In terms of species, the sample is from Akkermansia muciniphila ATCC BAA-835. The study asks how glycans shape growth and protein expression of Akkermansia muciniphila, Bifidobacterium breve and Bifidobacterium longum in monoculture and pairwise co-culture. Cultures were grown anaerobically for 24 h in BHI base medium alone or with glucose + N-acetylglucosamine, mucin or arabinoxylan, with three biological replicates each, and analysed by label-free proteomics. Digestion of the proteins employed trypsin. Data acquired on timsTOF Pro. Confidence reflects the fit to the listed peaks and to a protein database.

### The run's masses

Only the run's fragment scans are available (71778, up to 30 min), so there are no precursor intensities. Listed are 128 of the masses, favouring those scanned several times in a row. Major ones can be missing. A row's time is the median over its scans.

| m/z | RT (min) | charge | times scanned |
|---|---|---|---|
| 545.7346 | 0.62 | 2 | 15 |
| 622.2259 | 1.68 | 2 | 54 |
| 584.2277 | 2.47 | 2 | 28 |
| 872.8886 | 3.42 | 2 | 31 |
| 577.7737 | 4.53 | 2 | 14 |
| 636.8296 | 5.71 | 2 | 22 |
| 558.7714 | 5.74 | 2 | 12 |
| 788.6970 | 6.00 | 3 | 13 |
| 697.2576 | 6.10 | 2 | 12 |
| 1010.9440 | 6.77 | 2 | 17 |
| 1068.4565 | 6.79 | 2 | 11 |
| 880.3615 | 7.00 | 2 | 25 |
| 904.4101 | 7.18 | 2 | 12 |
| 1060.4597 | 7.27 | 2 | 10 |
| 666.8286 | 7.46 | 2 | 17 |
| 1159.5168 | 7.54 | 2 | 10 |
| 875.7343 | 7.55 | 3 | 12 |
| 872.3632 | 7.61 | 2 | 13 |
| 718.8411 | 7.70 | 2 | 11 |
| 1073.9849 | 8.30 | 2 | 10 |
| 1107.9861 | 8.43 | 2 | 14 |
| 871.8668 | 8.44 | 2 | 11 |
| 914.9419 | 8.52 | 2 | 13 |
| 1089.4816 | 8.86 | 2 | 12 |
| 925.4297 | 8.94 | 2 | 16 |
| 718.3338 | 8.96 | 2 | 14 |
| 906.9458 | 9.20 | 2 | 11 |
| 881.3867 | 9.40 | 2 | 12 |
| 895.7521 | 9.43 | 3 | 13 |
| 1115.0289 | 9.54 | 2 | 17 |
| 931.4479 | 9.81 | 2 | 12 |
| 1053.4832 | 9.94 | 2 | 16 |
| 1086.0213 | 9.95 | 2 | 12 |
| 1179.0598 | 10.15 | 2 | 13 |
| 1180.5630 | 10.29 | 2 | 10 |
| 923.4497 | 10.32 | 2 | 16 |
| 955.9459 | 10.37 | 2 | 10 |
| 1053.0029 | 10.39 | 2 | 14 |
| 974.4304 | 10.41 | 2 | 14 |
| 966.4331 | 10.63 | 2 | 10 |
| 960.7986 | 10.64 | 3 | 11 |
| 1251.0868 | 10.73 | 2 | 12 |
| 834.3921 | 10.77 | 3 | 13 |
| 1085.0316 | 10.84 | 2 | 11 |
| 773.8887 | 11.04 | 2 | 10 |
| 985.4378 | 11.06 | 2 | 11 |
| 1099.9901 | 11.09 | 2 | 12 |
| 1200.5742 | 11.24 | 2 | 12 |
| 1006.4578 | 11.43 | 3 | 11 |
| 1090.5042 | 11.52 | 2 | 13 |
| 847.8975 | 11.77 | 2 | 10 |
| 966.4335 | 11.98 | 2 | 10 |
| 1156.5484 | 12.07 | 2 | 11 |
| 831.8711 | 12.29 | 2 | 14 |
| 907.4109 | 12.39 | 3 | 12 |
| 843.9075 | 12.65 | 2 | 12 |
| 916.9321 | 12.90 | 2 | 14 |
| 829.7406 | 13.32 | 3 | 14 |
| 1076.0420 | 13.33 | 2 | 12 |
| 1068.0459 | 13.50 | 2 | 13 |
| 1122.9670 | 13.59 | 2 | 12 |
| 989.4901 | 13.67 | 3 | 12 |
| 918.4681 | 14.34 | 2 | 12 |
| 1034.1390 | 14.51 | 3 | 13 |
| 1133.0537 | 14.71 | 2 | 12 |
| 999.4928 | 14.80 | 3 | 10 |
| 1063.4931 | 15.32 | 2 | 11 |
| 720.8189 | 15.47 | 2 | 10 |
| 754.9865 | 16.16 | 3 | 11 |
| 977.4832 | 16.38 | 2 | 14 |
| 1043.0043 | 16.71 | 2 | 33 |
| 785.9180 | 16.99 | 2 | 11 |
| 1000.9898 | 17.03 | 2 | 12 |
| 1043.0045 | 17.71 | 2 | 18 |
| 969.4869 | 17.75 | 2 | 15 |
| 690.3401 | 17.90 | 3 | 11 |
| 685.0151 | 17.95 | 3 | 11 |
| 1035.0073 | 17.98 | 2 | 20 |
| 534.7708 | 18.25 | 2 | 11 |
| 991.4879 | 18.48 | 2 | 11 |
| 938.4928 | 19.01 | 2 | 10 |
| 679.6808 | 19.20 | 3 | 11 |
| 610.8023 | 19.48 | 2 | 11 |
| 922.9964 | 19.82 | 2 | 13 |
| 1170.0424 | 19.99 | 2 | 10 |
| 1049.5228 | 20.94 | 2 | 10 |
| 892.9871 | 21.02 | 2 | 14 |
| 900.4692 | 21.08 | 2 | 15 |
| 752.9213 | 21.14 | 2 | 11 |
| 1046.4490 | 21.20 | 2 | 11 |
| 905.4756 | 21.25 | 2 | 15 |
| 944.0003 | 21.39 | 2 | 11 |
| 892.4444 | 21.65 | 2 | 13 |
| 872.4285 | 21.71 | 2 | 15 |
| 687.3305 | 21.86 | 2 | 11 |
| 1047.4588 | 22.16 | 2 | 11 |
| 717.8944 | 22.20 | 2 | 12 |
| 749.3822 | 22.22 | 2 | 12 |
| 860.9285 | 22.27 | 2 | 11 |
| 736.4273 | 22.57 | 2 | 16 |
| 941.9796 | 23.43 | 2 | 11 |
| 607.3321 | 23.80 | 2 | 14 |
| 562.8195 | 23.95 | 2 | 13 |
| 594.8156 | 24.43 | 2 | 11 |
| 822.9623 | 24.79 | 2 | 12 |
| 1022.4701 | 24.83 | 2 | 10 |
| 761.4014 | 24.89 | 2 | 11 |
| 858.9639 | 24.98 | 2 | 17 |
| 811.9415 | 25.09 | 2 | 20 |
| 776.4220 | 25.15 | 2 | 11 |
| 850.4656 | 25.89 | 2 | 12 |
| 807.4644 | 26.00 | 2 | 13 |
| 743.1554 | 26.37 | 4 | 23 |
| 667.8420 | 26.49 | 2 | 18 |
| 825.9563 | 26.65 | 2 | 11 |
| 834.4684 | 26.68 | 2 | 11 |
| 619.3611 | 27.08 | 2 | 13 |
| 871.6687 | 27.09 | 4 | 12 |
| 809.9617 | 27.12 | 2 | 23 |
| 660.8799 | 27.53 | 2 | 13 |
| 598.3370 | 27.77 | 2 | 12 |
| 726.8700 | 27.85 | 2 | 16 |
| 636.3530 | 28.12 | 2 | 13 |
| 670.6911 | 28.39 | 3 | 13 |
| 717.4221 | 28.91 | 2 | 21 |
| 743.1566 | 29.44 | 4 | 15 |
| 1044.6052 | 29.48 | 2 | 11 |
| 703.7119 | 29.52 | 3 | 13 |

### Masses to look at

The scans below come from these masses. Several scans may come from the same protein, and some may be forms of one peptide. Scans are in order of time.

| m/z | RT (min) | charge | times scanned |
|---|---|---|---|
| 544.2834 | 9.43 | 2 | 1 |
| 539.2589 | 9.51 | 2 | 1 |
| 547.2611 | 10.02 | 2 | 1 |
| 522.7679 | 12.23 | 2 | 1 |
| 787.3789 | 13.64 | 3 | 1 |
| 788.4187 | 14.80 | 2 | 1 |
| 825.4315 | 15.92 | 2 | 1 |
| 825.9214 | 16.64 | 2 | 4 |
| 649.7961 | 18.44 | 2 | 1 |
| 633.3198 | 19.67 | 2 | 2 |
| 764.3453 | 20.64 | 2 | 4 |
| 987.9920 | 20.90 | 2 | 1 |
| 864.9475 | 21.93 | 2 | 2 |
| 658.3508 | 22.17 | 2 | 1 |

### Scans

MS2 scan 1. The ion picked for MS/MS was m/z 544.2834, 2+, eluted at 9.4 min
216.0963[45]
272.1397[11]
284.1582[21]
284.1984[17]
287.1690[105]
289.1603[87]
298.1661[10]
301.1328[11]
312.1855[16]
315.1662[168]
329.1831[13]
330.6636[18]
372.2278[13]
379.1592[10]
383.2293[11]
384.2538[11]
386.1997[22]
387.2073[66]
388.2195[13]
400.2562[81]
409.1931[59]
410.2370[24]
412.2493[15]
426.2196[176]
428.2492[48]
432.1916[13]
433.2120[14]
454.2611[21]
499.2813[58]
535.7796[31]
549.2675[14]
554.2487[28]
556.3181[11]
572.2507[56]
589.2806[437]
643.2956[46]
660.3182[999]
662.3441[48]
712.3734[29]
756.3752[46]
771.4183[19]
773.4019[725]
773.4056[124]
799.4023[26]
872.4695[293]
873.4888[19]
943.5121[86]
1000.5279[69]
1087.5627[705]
Interpretation: SGAVLAYHGGR
Confidence: confident, 99%
Identified fragments:
y3: 289.16
y4: 426.22
y5: 589.28
y6: 660.32
y6^2+: 330.66
y7: 773.41
y7^2+: 387.21
y8: 872.47
y9: 943.51
y10: 1000.53
b3: 216.10
b4: 315.17
b5: 428.25
b6: 499.28
b7: 662.34
b8: 799.40
y3-NH3: 272.14
y4-NH3: 409.19
y5-NH3: 572.25
y6-NH3: 643.30
y7-NH3: 756.38
b5-H2O: 410.24
a4: 287.17
a5: 400.26
p-NH3^2+: 535.78
p: 1087.56

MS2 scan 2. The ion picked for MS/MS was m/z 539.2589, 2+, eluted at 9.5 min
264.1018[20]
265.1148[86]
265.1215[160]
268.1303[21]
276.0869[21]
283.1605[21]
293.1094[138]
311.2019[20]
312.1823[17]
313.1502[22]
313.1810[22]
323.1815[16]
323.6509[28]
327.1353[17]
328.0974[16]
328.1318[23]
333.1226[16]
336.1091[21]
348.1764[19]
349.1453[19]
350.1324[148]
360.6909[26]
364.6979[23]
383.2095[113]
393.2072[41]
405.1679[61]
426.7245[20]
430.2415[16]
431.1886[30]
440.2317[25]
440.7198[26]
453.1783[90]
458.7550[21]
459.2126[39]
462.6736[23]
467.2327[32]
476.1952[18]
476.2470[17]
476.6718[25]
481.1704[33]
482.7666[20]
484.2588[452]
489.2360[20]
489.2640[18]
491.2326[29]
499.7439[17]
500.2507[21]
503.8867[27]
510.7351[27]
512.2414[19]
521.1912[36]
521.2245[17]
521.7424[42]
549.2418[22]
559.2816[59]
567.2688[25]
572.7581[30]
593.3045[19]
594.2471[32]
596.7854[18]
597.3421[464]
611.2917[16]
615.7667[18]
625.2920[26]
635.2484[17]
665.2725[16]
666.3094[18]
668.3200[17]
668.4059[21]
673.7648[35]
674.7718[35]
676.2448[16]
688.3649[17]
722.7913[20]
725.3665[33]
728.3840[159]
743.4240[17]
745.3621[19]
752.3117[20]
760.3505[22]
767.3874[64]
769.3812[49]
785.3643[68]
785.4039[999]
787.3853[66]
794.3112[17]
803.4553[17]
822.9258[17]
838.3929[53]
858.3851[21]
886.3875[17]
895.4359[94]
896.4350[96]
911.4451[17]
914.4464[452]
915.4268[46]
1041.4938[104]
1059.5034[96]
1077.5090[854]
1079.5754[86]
Interpretation: YEGMITAHR
Confidence: confident, 99%
Identified fragments:
y2: 312.18
y3: 383.21
y4: 484.26
y5: 597.34
y6: 728.38
y6^2+: 364.70
y7: 785.40
y7^2+: 393.21
y8: 914.45
b2: 293.11
b3: 350.13
b4: 481.17
b5: 594.25
y4-NH3: 467.23
y7-H2O: 767.39
y8-H2O: 896.44
a2: 265.12
a4: 453.18
p: 1077.51

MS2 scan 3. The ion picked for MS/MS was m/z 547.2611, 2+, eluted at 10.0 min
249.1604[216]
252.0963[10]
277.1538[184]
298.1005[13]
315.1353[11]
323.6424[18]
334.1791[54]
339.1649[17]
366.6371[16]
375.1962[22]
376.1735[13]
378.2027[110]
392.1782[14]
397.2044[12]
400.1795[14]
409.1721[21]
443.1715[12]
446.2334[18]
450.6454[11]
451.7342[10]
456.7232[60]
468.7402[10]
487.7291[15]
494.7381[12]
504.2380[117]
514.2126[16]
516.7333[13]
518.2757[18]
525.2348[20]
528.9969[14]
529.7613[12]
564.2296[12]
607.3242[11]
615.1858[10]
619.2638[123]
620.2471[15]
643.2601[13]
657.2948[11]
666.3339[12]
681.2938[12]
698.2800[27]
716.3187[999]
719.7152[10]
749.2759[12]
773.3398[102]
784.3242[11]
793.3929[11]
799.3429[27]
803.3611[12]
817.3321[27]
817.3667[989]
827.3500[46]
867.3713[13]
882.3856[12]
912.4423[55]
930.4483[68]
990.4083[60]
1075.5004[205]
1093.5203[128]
Interpretation: YITPDEAER
Confidence: confident, 99%
Identified fragments:
y3: 375.20
y4: 504.24
y5: 619.26
y6: 716.32
y7: 817.37
y8: 930.45
b2: 277.15
b3: 378.20
y7-H2O^2+: 400.18
y8-H2O: 912.44
y8-H2O^2+: 456.72
a2: 249.16

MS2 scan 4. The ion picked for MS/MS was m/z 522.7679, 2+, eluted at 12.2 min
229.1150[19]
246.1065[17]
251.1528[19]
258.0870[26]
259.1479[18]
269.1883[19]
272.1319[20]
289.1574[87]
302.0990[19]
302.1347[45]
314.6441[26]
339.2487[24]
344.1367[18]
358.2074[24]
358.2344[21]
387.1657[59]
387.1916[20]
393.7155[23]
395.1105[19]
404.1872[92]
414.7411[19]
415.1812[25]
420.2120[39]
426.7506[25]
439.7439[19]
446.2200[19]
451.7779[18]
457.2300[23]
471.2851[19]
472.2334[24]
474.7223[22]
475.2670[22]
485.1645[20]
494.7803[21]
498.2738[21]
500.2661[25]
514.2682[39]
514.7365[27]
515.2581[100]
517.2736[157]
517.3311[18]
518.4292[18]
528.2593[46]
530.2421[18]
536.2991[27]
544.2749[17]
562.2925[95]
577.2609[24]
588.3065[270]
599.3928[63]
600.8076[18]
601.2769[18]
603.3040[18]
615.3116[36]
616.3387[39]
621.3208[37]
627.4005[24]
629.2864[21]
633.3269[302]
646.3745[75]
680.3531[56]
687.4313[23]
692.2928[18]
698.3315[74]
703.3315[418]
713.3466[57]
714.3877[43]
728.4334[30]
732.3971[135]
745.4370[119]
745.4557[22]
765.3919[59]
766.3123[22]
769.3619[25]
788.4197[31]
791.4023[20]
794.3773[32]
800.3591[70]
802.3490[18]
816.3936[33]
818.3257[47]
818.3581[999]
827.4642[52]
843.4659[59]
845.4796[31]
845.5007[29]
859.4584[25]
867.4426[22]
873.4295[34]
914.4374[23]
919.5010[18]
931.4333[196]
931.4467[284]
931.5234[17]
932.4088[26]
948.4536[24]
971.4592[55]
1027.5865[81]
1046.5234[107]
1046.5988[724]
Interpretation: ILDDAIDNR
Confidence: confident, 99%
Identified fragments:
y2: 289.16
y3: 404.19
y4: 517.27
y5: 588.31
y6: 703.33
y7: 818.36
y8: 931.45
b4: 457.23
b5: 528.26
y2-NH3: 272.13
y3-NH3: 387.17
y7-H2O: 800.36
y8-NH3: 914.44
a5: 500.27
int(DDA): 302.10
int(LDDA): 415.18

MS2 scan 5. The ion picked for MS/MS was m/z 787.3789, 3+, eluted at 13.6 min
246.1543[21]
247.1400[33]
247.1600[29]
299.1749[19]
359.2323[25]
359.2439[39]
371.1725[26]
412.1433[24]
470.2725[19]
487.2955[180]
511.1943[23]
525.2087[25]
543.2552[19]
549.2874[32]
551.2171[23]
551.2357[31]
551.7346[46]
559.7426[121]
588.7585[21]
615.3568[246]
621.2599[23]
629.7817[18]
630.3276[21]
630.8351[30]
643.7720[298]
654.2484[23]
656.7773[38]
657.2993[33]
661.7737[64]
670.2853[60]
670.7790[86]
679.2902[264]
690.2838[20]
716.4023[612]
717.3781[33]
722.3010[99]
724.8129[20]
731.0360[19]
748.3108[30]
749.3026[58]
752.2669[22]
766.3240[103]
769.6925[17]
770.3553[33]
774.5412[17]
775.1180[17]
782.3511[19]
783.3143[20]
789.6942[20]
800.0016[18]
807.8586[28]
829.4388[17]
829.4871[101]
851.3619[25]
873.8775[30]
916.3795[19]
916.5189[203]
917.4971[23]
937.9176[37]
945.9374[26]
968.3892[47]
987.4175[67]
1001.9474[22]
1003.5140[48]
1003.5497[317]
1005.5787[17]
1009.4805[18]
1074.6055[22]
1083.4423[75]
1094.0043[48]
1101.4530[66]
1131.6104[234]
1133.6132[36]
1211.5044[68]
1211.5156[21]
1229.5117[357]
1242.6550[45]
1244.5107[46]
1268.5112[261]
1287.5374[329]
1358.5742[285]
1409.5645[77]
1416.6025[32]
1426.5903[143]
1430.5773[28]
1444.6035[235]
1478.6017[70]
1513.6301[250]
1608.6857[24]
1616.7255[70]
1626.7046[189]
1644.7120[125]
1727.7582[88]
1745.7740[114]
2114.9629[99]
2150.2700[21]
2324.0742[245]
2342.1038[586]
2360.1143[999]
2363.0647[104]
Interpretation: EYIHNSGDANQGASSITQQLAR
Confidence: tentative, 50%
Not ruled out: EYLHNSGDANQGASSITQQLAR, tentative, 50%
Identified fragments, assuming the first:
y2: 246.15
y3: 359.24
y4: 487.30
y5: 615.36
y6: 716.40
y7: 829.49
y8: 916.52
y9: 1003.55
y10: 1074.61
y11: 1131.61
y12^2+: 630.33
b4: 543.26
b5: 657.30
b8: 916.38
b9: 987.42
b10: 1101.45
b10^2+: 551.24
b11: 1229.51
b12^2+: 643.77
b13^2+: 679.29
b14: 1444.60
b15^2+: 766.32
b16: 1644.71
b17: 1745.77
b20: 2114.96
y4-NH3: 470.27
y12-NH3: 1242.66
b10-H2O: 1083.44
b11-H2O: 1211.50
b12-H2O: 1268.51
b13-H2O^2+: 670.29
b13-NH3^2+: 670.78
b14-H2O: 1426.59
b15-H2O: 1513.63
b16-H2O: 1626.70
b17-H2O: 1727.76
a14: 1416.60
a16: 1616.73
p: 2360.11
y12^2+ isotope: 630.84

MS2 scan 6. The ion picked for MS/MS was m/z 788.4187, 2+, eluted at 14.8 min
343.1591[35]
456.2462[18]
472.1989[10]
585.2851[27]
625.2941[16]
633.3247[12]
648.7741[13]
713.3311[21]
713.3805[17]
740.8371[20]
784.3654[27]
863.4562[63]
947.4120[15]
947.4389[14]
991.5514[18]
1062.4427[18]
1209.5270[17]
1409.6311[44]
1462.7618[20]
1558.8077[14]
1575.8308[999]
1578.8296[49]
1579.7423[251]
Interpretation: INDLEKPSIIYDR
Confidence: fairly confident, 90%
Identified fragments:
y7: 863.46
y8: 991.55
b3: 343.16
b4: 456.25
b5: 585.29
b6: 713.38
p: 1575.83

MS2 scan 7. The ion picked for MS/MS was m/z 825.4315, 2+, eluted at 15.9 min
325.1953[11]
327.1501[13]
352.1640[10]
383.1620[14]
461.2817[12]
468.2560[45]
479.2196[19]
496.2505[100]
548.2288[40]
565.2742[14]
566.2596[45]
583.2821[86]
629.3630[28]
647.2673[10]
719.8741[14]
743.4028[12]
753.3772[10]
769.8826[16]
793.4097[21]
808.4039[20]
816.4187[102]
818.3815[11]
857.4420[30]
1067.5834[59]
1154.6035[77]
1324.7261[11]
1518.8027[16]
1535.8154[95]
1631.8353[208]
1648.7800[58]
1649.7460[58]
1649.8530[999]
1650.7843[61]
Interpretation: NPNGLSPLNNPASNLK
Confidence: confident, 99%
Identified fragments:
y6: 629.36
y7: 743.40
y8: 857.44
y10: 1067.58
y11: 1154.60
y13: 1324.73
y14^2+: 719.87
y15: 1535.82
b4: 383.16
b5: 496.25
b6: 583.28
b8: 793.41
y15-NH3: 1518.80
b5-NH3: 479.22
b6-H2O: 565.27
b6-NH3: 566.26
a5: 468.26
p-H2O^2+: 816.42
p: 1649.85

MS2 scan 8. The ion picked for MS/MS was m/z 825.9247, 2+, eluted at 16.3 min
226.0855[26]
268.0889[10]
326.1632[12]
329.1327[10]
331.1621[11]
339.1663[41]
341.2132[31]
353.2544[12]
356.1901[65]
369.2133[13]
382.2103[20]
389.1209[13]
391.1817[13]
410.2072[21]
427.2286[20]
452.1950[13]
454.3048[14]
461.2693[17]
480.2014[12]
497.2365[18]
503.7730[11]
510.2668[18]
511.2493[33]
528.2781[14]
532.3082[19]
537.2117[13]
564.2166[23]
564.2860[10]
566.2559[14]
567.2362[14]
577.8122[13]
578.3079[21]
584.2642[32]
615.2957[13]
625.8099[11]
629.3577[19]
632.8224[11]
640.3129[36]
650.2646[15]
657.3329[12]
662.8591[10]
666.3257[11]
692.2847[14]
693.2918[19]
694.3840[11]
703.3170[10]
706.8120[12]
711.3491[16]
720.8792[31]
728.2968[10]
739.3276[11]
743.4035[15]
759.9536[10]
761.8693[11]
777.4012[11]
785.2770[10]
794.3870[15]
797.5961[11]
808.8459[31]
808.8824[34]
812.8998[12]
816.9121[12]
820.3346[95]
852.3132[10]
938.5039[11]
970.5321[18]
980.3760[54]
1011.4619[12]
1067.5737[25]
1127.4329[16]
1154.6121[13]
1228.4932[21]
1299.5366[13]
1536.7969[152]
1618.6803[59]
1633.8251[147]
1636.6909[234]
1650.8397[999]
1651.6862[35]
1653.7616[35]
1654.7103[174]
Against scan 7, this peptide measures about 0.99 Da heavier. Recurring here: that scan's y6, y7, y10 and y11. Shifted by that mass: that scan's b5 to 497.24, b6 to 584.26, y15 to 1536.80.
Interpretation: NPN(+0.98)GLSPLNNPASNLK
Confidence: fairly confident, 85%
Identified fragments:
y4: 461.27
y5: 532.31
y6: 629.36
y7: 743.40
y9: 970.53
y10: 1067.57
y11: 1154.61
y11^2+: 577.81
y13^2+: 662.86
y15: 1536.80
b5: 497.24
b6: 584.26
b5-NH3: 480.20
b6-H2O: 566.26
b6-NH3: 567.24
p-H2O^2+: 816.91
p: 1650.84

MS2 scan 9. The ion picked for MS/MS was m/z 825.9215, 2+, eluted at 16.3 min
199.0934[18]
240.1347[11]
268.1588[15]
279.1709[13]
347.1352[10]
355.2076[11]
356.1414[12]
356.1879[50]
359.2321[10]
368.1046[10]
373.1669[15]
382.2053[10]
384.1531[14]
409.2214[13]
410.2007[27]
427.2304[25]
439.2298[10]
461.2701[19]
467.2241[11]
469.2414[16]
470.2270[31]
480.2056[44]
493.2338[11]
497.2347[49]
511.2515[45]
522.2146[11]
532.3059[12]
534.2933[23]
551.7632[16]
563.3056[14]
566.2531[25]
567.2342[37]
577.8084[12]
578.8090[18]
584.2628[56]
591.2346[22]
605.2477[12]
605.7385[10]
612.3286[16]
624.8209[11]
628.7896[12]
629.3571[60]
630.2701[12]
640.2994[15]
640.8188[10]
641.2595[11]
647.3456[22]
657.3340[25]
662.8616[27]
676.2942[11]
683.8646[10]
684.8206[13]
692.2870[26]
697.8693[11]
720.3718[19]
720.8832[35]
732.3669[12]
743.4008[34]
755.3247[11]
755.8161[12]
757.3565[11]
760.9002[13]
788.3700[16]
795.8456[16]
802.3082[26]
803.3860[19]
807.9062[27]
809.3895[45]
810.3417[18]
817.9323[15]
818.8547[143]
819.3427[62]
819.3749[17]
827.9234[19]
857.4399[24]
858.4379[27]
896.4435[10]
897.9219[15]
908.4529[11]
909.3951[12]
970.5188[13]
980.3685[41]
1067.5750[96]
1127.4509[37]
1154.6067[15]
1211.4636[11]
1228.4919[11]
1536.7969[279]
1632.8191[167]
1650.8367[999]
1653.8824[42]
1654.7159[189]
Same precursor as scan 8 and at about the same time. Recurring here: scan 8's y6, y7, y9, y10, y11, y11^2+, y13^2+ and y15.
Interpretation: NPN(+0.98)GLSPLNNPASNLK
Confidence: confident, 98%
Identified fragments:
y4: 461.27
y5: 532.31
y6: 629.36
y7: 743.40
y8: 857.44
y9: 970.52
y10: 1067.58
y10^2+: 534.29
y11: 1154.61
y11^2+: 577.81
y13^2+: 662.86
y14^2+: 720.37
y15: 1536.80
b4: 384.15
b5: 497.23
b6: 584.26
b9: 908.45
y6-NH3: 612.33
b5-NH3: 480.21
b6-H2O: 566.25
b6-NH3: 567.23
a5: 469.24
p: 1650.84
int(N(+0.98)GLS): 373.17
int(PLNN): 439.23

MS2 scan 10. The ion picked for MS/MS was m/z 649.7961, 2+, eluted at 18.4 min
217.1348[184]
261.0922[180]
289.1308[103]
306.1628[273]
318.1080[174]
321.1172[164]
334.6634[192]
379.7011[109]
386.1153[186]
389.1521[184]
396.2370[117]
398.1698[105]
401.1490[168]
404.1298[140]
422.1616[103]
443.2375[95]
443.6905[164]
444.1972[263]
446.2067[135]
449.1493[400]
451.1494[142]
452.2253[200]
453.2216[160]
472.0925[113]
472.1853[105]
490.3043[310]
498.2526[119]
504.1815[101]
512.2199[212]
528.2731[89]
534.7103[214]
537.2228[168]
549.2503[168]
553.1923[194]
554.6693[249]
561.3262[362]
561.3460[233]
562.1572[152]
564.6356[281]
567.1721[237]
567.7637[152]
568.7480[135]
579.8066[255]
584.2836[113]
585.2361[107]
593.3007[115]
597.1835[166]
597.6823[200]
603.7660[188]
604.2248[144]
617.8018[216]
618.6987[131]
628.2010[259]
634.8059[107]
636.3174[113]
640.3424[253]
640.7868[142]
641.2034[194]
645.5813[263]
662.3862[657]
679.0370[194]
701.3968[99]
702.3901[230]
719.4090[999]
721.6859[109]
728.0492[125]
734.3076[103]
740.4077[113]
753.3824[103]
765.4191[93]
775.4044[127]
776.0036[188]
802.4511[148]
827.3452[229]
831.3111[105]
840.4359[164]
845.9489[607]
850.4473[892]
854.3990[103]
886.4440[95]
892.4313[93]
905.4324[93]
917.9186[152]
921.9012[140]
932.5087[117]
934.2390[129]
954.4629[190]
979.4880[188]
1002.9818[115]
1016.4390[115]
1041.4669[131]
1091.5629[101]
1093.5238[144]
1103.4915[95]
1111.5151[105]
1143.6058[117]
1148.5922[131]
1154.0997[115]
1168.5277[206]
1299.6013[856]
Interpretation: MGMEMGTAPFVK
Confidence: confident, 99%
Identified fragments:
y4: 490.30
y5: 561.35
y6: 662.39
y7: 719.41
y8: 850.45
y9: 979.49
y11^2+: 584.28
b4: 449.15
y7-H2O: 701.40
y7-NH3: 702.39
y10-NH3: 1093.52
p-H2O^2+: 640.79

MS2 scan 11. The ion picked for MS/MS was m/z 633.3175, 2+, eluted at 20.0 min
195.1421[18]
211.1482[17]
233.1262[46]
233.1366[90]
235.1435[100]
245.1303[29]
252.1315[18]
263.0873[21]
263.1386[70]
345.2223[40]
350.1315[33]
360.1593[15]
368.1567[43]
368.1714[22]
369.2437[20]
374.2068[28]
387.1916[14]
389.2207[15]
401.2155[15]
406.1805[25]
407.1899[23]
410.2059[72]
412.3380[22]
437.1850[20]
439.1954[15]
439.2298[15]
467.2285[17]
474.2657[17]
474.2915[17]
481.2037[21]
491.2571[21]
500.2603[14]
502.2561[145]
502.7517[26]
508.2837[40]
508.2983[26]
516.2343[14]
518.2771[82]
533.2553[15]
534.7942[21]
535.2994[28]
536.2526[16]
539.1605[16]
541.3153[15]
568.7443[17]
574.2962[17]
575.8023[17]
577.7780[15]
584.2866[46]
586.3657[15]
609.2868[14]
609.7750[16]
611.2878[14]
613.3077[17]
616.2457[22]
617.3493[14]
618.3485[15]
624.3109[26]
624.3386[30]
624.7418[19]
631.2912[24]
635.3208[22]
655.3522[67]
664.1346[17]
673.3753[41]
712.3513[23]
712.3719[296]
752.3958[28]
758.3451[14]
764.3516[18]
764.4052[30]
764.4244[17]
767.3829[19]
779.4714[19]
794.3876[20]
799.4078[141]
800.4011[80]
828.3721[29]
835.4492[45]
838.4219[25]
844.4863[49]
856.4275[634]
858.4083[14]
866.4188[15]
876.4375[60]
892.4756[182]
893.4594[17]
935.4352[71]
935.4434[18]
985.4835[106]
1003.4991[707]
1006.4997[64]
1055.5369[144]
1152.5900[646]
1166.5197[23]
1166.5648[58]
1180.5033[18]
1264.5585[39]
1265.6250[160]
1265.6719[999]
Interpretation: VYFGSGFYGIR
Confidence: confident, 99%
Identified fragments:
y3: 345.22
y4: 508.28
y5: 655.35
y6: 712.37
y7: 799.41
y8: 856.43
y9: 1003.50
y9^2+: 502.26
y10: 1166.56
b2: 263.14
b3: 410.21
b4: 467.23
b6: 611.29
b7: 758.35
y4-NH3: 491.26
y8-H2O: 838.42
y9-H2O: 985.48
b2-H2O: 245.13
b5-H2O: 536.25
a2: 235.14
a4: 439.23
p-H2O^2+: 624.31
p: 1265.63
int(YFG): 368.16

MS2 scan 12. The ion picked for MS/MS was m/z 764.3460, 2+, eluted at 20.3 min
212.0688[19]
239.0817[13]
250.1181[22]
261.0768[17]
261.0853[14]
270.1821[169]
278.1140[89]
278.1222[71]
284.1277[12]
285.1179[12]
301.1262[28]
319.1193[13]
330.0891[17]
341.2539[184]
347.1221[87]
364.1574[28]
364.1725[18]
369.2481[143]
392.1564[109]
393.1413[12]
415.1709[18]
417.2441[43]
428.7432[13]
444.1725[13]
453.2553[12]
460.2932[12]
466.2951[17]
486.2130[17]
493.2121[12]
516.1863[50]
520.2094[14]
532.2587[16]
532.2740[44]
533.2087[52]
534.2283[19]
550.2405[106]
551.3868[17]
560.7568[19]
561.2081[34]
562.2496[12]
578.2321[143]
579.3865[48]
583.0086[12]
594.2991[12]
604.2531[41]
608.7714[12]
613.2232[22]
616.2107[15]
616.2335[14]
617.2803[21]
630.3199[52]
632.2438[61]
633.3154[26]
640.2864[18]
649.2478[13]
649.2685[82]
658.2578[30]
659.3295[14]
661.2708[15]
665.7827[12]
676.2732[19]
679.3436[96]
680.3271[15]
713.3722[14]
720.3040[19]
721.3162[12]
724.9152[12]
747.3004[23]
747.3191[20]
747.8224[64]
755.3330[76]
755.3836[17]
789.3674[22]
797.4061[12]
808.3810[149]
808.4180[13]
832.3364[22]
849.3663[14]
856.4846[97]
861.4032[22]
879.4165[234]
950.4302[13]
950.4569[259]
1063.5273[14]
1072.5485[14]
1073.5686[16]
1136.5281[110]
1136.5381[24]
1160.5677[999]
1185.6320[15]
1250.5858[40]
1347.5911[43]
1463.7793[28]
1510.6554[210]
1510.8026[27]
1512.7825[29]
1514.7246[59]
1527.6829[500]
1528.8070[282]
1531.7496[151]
Interpretation: YNNWAAEFDLER
Confidence: confident, 99%
Identified fragments:
y3: 417.24
y4: 532.27
y5: 679.34
y6: 808.38
y7: 879.42
y8: 950.46
y9: 1136.54
y10: 1250.59
b2: 278.11
b3: 392.16
b4: 578.23
b5: 649.27
b6: 720.30
b7: 849.37
y7-H2O: 861.40
y10-NH3^2+: 617.28
y11-NH3: 1347.59
b2-NH3: 261.09
b4-NH3: 561.21
b5-NH3: 632.24
b7-NH3: 832.34
a2: 250.12
a3: 364.16
a4: 550.24
p-H2O^2+: 755.33
p: 1527.68
int(NNW): 415.17
int(NNWA): 486.21
Probable co-eluting peptide: IVGVPLWGNTESTR (2+), giving b3 270.18, b4 369.25, b6 579.39, y8 950.43, y10 1160.57

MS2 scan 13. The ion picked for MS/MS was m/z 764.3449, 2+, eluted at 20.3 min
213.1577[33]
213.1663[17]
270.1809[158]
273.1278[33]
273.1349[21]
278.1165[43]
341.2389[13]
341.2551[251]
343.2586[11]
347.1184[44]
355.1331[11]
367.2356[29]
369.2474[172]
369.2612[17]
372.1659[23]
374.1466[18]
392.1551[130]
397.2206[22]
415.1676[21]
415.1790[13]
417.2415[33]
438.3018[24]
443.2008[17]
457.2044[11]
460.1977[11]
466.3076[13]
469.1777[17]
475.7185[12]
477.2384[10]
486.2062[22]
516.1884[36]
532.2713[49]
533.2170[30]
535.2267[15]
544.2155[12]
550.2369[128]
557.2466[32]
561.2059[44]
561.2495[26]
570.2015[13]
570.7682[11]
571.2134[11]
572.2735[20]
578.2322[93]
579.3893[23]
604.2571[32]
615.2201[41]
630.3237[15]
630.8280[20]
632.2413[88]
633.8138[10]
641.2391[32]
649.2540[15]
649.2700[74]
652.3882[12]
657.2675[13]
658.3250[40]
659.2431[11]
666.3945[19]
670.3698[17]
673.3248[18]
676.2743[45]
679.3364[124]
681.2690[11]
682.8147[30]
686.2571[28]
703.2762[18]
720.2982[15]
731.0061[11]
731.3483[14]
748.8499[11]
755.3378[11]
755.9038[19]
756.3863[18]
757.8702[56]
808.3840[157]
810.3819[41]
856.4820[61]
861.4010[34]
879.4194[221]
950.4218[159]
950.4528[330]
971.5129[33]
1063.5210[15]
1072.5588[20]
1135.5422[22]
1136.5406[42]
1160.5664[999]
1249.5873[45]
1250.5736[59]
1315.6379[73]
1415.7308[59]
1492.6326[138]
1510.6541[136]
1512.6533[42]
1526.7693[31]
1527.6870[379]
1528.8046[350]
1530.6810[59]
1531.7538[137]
The same precursor as scan 12 and at about the same time. Recurring here: that scan's y3, y4, y5, y6, y7, y8, y9 and y10.
Interpretation: YNNWAAEFDLER
Confidence: confident, 99%
Identified fragments:
y3: 417.24
y4: 532.27
y5: 679.34
y6: 808.38
y7: 879.42
y8: 950.45
y9: 1136.54
y10: 1250.57
y11^2+: 682.81
b2: 278.12
b3: 392.16
b4: 578.23
b5: 649.27
b6: 720.30
y7-H2O: 861.40
b3-H2O: 374.15
b4-NH3: 561.21
b5-NH3: 632.24
b6-NH3: 703.28
a4: 550.24
p-H2O^2+: 755.34
p: 1527.69
int(NWA): 372.17
int(NNW): 415.17
int(NWAA): 443.20
int(NNWA): 486.21
Probable co-eluting peptide: IVGVPLWGNTESTR (2+), giving b2 213.16, b3 270.18, b4 369.25, y10 1160.57, y13 1415.73

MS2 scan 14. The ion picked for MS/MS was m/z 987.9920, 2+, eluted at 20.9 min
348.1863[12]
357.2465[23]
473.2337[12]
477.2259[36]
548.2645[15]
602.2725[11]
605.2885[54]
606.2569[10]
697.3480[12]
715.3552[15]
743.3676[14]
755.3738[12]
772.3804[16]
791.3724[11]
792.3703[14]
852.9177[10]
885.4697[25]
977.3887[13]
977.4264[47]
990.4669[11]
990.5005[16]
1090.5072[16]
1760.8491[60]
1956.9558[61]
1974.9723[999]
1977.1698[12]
Interpretation: LTGIGGSEGILGEWGAENSK
Confidence: confident, 99%
Identified fragments:
y3: 348.19
y4: 477.23
y5: 548.26
y6: 605.29
y7: 791.37
y9: 977.43
y10: 1090.51
y18: 1760.85
b8: 715.36
b9: 772.38
b10: 885.47
b8-H2O: 697.35
p: 1974.97

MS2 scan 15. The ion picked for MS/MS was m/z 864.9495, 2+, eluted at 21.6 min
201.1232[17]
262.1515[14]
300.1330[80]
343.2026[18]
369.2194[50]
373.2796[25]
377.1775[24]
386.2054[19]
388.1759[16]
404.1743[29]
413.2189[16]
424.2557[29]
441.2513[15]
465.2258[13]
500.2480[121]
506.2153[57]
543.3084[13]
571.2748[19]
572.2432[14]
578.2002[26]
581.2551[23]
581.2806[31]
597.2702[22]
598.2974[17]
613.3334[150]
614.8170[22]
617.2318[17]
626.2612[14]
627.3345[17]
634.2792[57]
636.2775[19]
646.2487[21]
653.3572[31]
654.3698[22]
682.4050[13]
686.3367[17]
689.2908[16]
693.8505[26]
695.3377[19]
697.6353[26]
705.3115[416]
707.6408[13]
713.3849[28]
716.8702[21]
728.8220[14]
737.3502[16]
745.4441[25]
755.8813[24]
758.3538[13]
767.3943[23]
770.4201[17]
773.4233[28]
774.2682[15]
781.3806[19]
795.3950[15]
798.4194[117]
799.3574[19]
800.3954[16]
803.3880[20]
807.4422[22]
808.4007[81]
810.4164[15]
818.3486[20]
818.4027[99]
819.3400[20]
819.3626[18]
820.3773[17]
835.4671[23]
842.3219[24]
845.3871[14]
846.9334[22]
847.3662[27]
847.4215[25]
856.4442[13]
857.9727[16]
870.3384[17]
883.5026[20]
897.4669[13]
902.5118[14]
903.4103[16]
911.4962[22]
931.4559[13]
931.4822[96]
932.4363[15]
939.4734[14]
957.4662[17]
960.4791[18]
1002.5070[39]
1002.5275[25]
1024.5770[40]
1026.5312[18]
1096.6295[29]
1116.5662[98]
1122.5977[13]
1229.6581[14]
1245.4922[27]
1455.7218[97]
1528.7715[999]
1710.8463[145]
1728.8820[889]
Interpretation: ISPAMINALIAQEDSR
Confidence: confident, 99%
Identified fragments:
y2: 262.15
y3: 377.18
y4: 506.22
y5: 634.28
y6: 705.31
y7: 818.40
y8: 931.48
y9: 1002.53
y10: 1116.57
y11: 1229.66
y14: 1528.77
y15^2+: 808.40
b2: 201.12
b4: 369.22
b5: 500.25
b6: 613.33
b8: 798.42
b9: 911.50
b10: 1024.58
y7-H2O: 800.40
y14-H2O^2+: 755.88
b8-NH3: 781.38
a8: 770.42
a9: 883.50
p-NH3^2+: 856.44
p: 1728.88
int(PAMI): 413.22
int(PAMINA): 598.30

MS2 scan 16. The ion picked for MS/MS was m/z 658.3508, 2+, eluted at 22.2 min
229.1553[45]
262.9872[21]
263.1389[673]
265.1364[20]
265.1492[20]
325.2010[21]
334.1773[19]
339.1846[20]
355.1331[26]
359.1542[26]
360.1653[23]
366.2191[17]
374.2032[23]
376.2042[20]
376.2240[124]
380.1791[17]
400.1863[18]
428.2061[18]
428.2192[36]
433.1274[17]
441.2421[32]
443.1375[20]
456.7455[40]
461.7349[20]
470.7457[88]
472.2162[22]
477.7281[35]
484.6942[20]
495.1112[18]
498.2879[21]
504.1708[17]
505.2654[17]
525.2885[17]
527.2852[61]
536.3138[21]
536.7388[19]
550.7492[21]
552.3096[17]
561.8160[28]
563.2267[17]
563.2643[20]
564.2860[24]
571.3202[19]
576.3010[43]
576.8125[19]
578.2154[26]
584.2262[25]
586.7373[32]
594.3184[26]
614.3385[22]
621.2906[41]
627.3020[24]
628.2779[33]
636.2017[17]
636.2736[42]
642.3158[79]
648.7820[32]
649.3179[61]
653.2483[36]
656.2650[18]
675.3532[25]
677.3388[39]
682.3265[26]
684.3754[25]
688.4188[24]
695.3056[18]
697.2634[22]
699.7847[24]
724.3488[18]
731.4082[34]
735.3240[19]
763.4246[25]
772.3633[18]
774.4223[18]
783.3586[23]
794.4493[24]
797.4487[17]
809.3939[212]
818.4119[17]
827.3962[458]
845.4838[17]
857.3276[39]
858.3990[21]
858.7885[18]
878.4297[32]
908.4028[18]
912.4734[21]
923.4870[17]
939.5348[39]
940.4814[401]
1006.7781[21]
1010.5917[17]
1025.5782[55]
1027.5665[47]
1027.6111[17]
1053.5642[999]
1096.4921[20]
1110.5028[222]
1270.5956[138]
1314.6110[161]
Interpretation: DGARPTGTAILPF
Confidence: tentative, 45%
Identified fragments:
y2: 263.14
y3: 376.22
b4: 400.19
b9: 827.40
b10: 940.48
b10^2+: 470.75
b11: 1053.56
b11^2+: 527.29
b9-H2O: 809.39
b10-H2O^2+: 461.73

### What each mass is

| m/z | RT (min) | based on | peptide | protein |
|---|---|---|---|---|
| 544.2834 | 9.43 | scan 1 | SGAVLAYHGGR | Glycosyl transferase family 51 (B2UPQ3) |
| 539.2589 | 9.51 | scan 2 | YEGMITAHR | Glycosyl transferase family 51 (B2UPQ3) |
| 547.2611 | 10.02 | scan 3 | YITPDEAER | Glycosyl transferase family 51 (B2UPQ3) |
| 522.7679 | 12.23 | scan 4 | ILDDAIDNR | Glycosyl transferase family 51 (B2UPQ3) |
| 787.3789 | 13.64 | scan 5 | EYIHNSGDANQGASSITQQLAR (I or L uncertain) | Glycosyl transferase family 51 (B2UPQ3) |
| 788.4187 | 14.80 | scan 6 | INDLEKPSIIYDR | Glycosyl transferase family 51 (B2UPQ3) |
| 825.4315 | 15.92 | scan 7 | NPNGLSPLNNPASNLK | Glycosyl transferase family 51 (B2UPQ3) |
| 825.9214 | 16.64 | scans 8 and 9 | NPN(+0.98)GLSPLNNPASNLK | Glycosyl transferase family 51 (B2UPQ3) |
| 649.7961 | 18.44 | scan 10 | MGMEMGTAPFVK | Glycosyl transferase family 51 (B2UPQ3) |
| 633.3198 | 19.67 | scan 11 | VYFGSGFYGIR | Glycosyl transferase family 51 (B2UPQ3) |
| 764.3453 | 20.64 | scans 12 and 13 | YNNWAAEFDLER | Glycosyl transferase family 51 (B2UPQ3) |
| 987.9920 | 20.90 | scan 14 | LTGIGGSEGILGEWGAENSK | Glycosyl transferase family 51 (B2UPQ3) |
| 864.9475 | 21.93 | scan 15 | ISPAMINALIAQEDSR | Glycosyl transferase family 51 (B2UPQ3) |
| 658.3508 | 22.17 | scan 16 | DGARPTGTAILPF (only a guess) | Glycosyl transferase family 51 (B2UPQ3), if the peptide is right |

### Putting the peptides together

- Scans 1, 2, 3, 4, 5, 6, 7, 8, 9, 10, 11, 12, 13, 14 and 15: 12 peptides of Glycosyl transferase family 51 (Amuc_2122, B2UPQ3). These scans cover residues 50-74, 95-110, 128-149, 196-206, 234-249, 263-271, 374-384, 424-452, 455-463 and 476-487 of its 829 residues. Scan 16 may belong here too.